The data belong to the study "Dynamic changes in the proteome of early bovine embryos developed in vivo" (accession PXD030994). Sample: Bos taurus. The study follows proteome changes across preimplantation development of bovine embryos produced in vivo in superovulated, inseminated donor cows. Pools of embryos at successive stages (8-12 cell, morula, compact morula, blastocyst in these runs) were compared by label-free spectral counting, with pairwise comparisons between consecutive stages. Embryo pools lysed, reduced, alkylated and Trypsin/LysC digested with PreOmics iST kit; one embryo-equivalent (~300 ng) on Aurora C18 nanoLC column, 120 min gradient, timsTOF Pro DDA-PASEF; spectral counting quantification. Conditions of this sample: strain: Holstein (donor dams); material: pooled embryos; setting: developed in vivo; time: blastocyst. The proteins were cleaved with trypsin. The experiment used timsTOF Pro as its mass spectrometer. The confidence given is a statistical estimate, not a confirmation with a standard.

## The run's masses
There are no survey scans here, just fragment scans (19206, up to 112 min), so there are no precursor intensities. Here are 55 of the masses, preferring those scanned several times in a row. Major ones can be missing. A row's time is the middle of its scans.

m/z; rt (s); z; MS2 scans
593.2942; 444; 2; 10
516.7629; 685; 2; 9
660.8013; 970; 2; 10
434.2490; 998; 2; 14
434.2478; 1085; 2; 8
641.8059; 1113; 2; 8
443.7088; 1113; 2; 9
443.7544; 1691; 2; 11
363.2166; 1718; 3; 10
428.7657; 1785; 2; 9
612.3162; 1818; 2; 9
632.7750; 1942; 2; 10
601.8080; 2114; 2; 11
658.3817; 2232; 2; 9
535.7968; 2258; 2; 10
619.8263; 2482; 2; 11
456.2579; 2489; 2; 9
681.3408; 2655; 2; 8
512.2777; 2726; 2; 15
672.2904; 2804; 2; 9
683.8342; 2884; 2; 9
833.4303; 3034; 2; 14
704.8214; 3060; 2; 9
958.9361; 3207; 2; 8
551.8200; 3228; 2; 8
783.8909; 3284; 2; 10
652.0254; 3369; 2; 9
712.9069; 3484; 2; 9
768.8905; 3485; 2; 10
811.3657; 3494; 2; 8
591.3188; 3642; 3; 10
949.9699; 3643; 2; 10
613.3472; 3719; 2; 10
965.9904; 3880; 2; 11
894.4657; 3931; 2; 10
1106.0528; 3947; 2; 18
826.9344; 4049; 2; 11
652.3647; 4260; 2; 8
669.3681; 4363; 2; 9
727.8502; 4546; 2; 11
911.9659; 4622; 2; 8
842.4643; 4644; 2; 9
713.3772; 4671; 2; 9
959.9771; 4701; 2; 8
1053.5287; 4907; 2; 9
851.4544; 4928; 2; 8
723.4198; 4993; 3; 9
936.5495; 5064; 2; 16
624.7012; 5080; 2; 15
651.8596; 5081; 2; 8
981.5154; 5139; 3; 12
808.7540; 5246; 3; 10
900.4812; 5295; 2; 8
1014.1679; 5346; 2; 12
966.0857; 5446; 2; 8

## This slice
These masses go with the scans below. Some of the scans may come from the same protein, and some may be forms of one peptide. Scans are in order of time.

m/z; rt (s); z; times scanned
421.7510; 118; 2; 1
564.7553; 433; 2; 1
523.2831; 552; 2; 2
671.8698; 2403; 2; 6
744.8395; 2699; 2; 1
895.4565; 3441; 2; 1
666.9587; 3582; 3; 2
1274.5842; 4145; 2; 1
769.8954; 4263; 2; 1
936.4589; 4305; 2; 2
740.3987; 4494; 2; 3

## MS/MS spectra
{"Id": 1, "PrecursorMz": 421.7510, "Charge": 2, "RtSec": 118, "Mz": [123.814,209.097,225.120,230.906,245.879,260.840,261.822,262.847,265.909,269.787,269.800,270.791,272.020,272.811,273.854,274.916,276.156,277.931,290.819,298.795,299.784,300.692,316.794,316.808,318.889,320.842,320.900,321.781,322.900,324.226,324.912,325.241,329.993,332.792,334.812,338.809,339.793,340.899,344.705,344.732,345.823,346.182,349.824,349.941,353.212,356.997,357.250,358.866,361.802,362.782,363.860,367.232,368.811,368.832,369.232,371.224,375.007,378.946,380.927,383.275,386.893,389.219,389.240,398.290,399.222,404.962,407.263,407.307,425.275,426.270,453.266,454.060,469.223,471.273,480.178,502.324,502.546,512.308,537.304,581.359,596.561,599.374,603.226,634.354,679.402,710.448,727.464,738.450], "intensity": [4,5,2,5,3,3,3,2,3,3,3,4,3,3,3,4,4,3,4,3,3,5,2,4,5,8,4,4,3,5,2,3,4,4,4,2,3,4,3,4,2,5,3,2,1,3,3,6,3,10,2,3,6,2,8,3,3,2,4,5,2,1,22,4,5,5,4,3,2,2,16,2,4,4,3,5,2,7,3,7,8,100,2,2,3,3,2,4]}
Candidate: DKPLLEK (50%); or DKLPLEK (25%); or none of these (25%)
Two adjacent residues could be the other way round.
Annotation, assuming the first: {"y2": 276.16, "int PLL": 324.23, "y3-H2O": 371.22, "y3": 389.24, "y4": 502.32, "y5-H2O": 581.36, "y5": 599.37, "y6-NH3": 710.45, "y6": 727.46}

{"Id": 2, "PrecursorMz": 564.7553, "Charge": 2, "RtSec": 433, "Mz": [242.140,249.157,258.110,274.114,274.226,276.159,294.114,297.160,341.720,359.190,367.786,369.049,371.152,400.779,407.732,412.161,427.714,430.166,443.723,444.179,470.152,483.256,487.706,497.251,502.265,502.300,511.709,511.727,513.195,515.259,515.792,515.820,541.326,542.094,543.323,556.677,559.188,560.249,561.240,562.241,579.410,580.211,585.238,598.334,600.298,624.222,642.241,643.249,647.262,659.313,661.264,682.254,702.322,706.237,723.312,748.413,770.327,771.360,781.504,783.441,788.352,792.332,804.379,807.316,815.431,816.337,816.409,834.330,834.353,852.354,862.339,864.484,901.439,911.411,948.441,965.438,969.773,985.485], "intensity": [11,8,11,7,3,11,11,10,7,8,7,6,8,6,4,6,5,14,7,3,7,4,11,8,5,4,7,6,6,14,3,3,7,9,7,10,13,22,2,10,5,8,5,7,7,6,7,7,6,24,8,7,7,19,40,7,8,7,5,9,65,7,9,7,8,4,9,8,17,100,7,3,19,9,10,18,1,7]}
Candidate: YIEYHM(+15.99)EK (99%)
Annotation: {"a2": 249.16, "y3-CH4SO": 359.19, "y4": 560.25, "y5-CH4SO": 659.31, "y5": 723.31, "y6-CH4SO": 788.35, "y6": 852.35, "y7-CH4SO": 901.44, "y7": 965.44}

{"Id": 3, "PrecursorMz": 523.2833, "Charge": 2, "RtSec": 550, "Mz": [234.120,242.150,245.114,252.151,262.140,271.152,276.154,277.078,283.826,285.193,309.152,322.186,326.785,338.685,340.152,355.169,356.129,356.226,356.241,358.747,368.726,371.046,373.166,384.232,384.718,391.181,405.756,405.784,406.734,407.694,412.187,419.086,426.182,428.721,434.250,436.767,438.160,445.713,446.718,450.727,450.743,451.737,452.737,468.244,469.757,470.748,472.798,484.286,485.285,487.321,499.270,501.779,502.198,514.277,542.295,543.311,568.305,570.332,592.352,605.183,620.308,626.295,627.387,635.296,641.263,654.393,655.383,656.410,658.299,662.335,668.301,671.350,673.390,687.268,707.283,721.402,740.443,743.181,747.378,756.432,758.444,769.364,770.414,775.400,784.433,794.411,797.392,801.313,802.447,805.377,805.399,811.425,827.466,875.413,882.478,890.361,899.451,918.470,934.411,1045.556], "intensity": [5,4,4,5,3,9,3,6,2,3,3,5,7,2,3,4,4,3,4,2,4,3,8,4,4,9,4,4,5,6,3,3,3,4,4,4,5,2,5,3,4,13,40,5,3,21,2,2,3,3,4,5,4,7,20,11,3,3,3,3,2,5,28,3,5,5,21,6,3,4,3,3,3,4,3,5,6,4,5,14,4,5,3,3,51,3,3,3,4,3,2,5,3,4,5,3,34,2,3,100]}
Candidate: GRGITGIEDK (99%)
Annotation: {"y2-NH3": 245.11, "y2": 262.14, "b3": 271.15, "a4": 356.24, "y3-H2O": 373.17, "b4": 384.23, "y3": 391.18, "b5": 485.29, "prec-H2O²⁺": 514.28, "b6": 542.30, "b7": 655.38, "y6": 662.34, "a8": 756.43, "b8": 784.43, "b9": 899.45, "prec": 1045.56}

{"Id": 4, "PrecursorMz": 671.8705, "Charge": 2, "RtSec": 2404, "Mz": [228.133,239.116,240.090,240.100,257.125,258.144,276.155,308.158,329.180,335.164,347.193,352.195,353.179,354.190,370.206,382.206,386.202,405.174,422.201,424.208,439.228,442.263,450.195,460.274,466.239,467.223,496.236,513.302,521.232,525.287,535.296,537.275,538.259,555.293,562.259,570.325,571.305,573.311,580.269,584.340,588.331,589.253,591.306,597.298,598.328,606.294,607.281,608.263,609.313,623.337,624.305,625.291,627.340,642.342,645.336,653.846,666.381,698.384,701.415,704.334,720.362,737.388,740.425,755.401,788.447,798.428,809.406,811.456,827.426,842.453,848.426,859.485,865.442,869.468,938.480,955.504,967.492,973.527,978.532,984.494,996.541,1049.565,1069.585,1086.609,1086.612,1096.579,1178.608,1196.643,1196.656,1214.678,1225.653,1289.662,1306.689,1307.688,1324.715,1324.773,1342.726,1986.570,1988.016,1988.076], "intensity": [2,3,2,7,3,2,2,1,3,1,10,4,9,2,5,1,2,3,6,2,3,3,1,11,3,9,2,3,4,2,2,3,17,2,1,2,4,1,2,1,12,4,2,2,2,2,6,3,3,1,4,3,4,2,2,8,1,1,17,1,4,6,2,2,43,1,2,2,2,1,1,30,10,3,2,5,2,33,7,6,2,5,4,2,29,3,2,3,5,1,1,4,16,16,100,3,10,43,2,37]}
Candidate: QQLNASLQLAEK (99%)
Annotation: {"int LN": 228.13, "b2-H2O": 239.12, "b2-NH3": 240.10, "b2": 257.13, "y2-H2O": 258.14, "y2": 276.16, "y3-H2O": 329.18, "y3": 347.19, "b3-H2O": 352.20, "b3-NH3": 353.18, "b3": 370.21, "int LNAS": 386.20, "y4-H2O": 442.26, "y4": 460.27, "b4-H2O": 466.24, "b4-NH3": 467.22, "y10-NH3²⁺": 535.30, "b5-H2O": 537.28, "b5-NH3": 538.26, "y5-H2O": 570.33, "y5-NH3": 571.31, "y5": 588.33, "b6-H2O": 624.31, "b6-NH3": 625.29, "y6": 701.42, "b7-H2O": 737.39, "b7": 755.40, "y7": 788.45, "y8-NH3": 842.45, "y8": 859.49, "b8-H2O": 865.44, "y9": 973.53, "b9-H2O": 978.53, "b9": 996.54, "b10-H2O": 1049.57, "y10-NH3": 1069.59, "y10": 1086.61, "b11-H2O": 1178.61, "y11-H2O": 1196.66, "y11": 1214.68, "prec": 1342.73}

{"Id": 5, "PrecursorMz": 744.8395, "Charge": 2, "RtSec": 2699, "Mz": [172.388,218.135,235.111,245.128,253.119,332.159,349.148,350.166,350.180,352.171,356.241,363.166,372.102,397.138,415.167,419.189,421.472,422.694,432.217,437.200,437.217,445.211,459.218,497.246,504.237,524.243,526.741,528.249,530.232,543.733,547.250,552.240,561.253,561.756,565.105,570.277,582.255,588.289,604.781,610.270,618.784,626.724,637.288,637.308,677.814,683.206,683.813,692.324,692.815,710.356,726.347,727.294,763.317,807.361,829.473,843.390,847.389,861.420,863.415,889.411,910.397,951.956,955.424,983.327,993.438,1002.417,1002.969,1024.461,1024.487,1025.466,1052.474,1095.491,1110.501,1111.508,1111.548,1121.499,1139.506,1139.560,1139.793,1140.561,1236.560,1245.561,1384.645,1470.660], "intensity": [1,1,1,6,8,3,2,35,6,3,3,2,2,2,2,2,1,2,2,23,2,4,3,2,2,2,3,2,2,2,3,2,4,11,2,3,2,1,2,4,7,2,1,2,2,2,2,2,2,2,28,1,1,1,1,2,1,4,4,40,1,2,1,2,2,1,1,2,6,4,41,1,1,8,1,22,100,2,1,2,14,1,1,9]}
Candidate: RPQDTQYYSPFS (99%)
Annotation: {"y2-H2O": 235.11, "int PF": 245.13, "y2": 253.12, "y3-H2O": 332.16, "y3": 350.17, "y4-H2O": 419.19, "y4": 437.20, "b7²⁺": 445.21, "b4": 497.25, "b8²⁺": 526.74, "b9-H2O²⁺": 561.25, "y5-H2O": 582.26, "b10-NH3²⁺": 610.27, "b10²⁺": 618.78, "b11-NH3²⁺": 683.81, "b11²⁺": 692.32, "b6": 726.35, "y6": 763.32, "a7": 861.42, "b7": 889.41, "a8": 1024.49, "b8": 1052.47, "a9": 1111.51, "b9-H2O": 1121.50, "b9": 1139.51, "b10": 1236.56}

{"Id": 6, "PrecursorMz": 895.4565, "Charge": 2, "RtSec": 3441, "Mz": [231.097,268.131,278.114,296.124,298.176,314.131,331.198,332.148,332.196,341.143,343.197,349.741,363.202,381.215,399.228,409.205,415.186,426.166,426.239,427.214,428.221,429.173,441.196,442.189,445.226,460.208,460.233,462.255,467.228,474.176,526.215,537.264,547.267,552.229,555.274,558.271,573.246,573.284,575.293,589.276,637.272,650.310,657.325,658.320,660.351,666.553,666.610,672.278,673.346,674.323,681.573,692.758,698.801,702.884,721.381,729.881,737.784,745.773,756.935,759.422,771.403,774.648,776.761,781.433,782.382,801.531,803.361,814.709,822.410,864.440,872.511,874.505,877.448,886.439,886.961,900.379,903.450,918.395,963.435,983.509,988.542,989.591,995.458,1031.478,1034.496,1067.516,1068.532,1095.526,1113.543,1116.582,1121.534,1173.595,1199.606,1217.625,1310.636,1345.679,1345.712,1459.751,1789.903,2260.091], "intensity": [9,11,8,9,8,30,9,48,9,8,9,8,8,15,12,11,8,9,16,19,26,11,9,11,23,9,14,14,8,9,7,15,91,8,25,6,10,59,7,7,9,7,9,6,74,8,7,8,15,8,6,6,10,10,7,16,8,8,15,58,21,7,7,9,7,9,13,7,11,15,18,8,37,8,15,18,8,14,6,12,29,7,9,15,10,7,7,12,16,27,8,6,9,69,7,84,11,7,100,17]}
Candidate: ETTIQTEDLVISESPK (75%); or none of these (25%)
Annotation: {"b2": 231.10, "b3-H2O": 314.13, "y3": 331.20, "b3": 332.15, "int TIQ": 343.20, "b4-H2O": 427.21, "b4": 445.23, "y4": 460.23, "y5": 547.27, "b5-H2O": 555.27, "b5": 573.28, "y6": 660.35, "y12²⁺": 673.35, "b6": 674.32, "y13-NH3²⁺": 721.38, "y13²⁺": 729.88, "y7": 759.42, "y14-H2O²⁺": 771.40, "b7": 803.36, "y15-NH3²⁺": 822.41, "y8": 872.51, "prec-H2O²⁺": 886.44, "prec-NH3²⁺": 886.96, "b8-H2O": 900.38, "b8": 918.40, "b9": 1031.48, "b10-NH3": 1113.54, "y10": 1116.58, "y11-H2O": 1199.61, "y11": 1217.63, "y12": 1345.68, "prec": 1789.90}

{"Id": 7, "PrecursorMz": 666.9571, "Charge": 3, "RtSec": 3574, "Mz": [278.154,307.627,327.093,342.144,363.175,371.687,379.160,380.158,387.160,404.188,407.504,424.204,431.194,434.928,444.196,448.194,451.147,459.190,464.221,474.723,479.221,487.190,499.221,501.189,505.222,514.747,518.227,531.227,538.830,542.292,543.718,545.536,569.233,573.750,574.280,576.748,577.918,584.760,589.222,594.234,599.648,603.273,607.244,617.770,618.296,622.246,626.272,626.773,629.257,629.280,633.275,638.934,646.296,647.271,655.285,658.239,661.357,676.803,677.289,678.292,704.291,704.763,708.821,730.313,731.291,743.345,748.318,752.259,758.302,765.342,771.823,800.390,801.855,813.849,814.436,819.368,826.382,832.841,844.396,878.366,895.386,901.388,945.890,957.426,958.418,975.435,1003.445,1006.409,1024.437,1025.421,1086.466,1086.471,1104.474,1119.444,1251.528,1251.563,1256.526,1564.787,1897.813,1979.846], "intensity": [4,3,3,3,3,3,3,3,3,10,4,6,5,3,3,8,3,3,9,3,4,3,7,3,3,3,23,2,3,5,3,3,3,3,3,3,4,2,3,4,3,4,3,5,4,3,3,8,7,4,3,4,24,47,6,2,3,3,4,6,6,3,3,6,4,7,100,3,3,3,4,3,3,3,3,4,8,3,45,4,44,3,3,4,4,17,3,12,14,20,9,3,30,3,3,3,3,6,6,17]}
Candidate: TPYHFPTMEFTENNDR (99%)
Annotation: {"b6-H2O²⁺": 363.18, "y3-NH3": 387.16, "y3": 404.19, "y7²⁺": 448.19, "int PTME": 459.19, "b8-H2O²⁺": 479.22, "b4": 499.22, "y4": 518.23, "y9-H2O²⁺": 569.23, "b10²⁺": 626.27, "y5-H2O": 629.26, "y15³⁺": 633.28, "b5": 646.30, "y5": 647.27, "b11²⁺": 676.80, "y11²⁺": 677.29, "y6-H2O": 730.31, "y6-NH3": 731.29, "b6": 743.35, "y6": 748.32, "y13²⁺": 819.37, "b7-H2O": 826.38, "b7": 844.40, "y7-NH3": 878.37, "y7": 895.39, "b8-H2O": 957.43, "b8": 975.44, "y8-H2O": 1006.41, "y8": 1024.44, "b9-H2O": 1086.47, "b9": 1104.47, "b10": 1251.56, "y10": 1256.53, "y15": 1897.81}

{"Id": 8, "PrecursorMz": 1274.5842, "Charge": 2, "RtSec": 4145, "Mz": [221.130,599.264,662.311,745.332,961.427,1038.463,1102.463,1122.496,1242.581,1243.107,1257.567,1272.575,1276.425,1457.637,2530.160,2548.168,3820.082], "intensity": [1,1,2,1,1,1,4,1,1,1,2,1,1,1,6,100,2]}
Candidate: QAFTDVATGSLGQGLGAAC(+57.02)GM(+15.99)AYTGK (60%); or none of these (40%)
Annotation: {"b6": 662.31, "b10-NH3": 961.43, "y11-CH4SO": 1038.46, "y11": 1102.46, "y13": 1272.58, "y15": 1457.64, "prec": 2548.17}

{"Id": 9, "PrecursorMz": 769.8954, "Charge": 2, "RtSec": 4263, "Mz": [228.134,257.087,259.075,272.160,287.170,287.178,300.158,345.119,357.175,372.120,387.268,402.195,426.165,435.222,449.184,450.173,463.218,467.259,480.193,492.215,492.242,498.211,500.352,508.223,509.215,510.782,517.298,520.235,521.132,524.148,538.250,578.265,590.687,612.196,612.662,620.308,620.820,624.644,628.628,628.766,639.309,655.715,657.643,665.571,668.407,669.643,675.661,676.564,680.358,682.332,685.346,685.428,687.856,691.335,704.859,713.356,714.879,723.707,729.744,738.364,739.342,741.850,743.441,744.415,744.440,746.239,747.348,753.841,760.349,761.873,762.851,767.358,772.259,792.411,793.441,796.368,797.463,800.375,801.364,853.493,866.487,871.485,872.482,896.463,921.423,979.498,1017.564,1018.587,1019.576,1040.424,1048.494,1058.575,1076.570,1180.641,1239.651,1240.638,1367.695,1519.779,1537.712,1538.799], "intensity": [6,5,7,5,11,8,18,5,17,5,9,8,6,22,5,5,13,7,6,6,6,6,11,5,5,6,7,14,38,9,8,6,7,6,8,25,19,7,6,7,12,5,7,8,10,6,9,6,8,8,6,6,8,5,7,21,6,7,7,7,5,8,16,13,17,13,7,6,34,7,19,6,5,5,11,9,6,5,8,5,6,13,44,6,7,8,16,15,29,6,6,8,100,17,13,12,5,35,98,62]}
Candidate: LGEYGFQ(+0.98)NELIVR (80%); or LGEYGFQN(+0.98)ELIVR (15%)
Localization is not certain.
Annotation, assuming the first: {"a3": 272.16, "b3": 300.16, "int NEL": 357.18, "y3": 387.27, "a4": 435.22, "b4": 463.22, "a5": 492.24, "y4": 500.35, "b5": 520.24, "y12²⁺": 713.36, "y6": 743.44, "y7": 872.48, "y9-H2O": 1058.58, "y9": 1076.57, "y10": 1239.65}

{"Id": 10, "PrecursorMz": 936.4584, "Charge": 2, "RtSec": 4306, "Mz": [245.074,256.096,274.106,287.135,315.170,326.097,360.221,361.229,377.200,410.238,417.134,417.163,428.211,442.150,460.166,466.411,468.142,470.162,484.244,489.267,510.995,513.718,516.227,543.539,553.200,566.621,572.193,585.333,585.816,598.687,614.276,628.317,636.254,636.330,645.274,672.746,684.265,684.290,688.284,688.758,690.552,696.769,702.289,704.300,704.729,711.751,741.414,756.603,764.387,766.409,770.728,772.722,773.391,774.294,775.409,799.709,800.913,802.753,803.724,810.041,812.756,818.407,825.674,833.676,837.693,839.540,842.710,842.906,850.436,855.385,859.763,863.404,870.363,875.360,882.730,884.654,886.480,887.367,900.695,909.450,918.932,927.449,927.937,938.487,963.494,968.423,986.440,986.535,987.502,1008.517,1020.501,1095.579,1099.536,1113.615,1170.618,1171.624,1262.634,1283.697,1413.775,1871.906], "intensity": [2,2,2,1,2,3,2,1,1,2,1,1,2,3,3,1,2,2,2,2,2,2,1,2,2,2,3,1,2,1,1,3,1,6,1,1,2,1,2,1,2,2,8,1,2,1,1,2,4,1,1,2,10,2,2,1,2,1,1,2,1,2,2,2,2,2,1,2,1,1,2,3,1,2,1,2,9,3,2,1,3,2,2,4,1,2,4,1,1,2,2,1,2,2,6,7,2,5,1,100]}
Candidate: GDTADEIGQVLHFENVK (99%)
Annotation: {"b3-H2O": 256.10, "b3": 274.11, "y3": 360.22, "int TADE": 417.16, "int EIGQ": 428.21, "b5-H2O": 442.15, "b5": 460.17, "y4": 489.27, "y10²⁺": 585.82, "y5": 636.33, "b7-H2O": 684.29, "b7": 702.29, "y13²⁺": 764.39, "y6": 773.39, "y15²⁺": 850.44, "b16²⁺": 863.40, "b9-NH3": 870.36, "y7": 886.48, "b9": 887.37, "prec-H2O²⁺": 927.45, "prec-NH3²⁺": 927.94, "b10-H2O": 968.42, "b10": 986.44, "y9-H2O": 1095.58, "b11": 1099.54, "y9": 1113.62, "y10": 1170.62, "y10 isotope": 1171.62, "y11": 1283.70, "prec": 1871.91}

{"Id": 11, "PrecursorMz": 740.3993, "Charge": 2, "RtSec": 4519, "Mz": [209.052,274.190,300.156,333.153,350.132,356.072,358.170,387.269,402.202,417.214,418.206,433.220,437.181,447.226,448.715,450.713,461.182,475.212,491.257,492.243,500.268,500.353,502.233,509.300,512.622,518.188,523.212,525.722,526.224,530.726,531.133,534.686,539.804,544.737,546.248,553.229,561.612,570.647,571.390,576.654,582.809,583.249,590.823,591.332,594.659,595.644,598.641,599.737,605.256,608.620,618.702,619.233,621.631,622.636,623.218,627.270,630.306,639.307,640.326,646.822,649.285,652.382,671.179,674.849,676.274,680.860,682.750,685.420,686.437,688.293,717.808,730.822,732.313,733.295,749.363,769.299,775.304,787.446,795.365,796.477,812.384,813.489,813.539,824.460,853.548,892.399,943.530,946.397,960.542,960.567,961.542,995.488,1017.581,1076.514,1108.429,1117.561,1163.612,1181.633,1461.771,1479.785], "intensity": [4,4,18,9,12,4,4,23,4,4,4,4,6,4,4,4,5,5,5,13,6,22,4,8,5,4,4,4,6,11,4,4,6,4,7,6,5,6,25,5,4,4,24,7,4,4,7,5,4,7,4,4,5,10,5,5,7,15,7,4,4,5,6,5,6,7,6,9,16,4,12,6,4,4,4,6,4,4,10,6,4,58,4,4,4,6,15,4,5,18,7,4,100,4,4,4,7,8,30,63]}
Candidate: LGEYGFQNALIVR (99%)
Annotation: {"y2": 274.19, "b3": 300.16, "int GFQ": 333.15, "int GEY": 350.13, "y3": 387.27, "y4": 500.35, "b5-H2O": 502.23, "y9²⁺": 509.30, "y5": 571.39, "y10²⁺": 590.82, "y12-H2O²⁺": 674.85, "b7": 795.37, "y7-NH3": 796.48, "y7": 813.49, "b8-NH3": 892.40, "y8-NH3": 943.53, "y8": 960.57, "y9": 1017.58, "b10-NH3": 1076.51, "y10-NH3": 1163.61, "prec": 1479.79}

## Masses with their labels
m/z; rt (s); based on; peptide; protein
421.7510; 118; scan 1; DKPLLEK (uncertain); -
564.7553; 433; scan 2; YIEYHM(+15.99)EK; AS3MT
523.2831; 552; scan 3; GRGITGIEDK; TKT
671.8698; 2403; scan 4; QQLNASLQLAEK; CLU
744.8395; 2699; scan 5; RPQDTQYYSPFS; CLU
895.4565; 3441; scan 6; ETTIQTEDLVISESPK (uncertain); -
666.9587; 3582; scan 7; TPYHFPTMEFTENNDR; CLU
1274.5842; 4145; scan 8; QAFTDVATGSLGQGLGAAC(+57.02)GM(+15.99)AYTGK (uncertain); TKT, if the peptide is right
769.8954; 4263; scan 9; LGEYGFQ(+0.98)NELIVR (site uncertain); a variant or close relative of ALB
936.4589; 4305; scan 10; GDTADEIGQVLHFENVK; SERPINB5
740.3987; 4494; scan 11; LGEYGFQNALIVR; ALB

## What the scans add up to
- Scans 4, 5 and 7: 3 peptides of Clusterin (CLU, P17697). These scans cover residues 193-204, 259-274 and 317-328 of its 439 residues.
- Scans 9 and 11: 2 peptides of Albumin (ALB, P02769) or of its close relatives.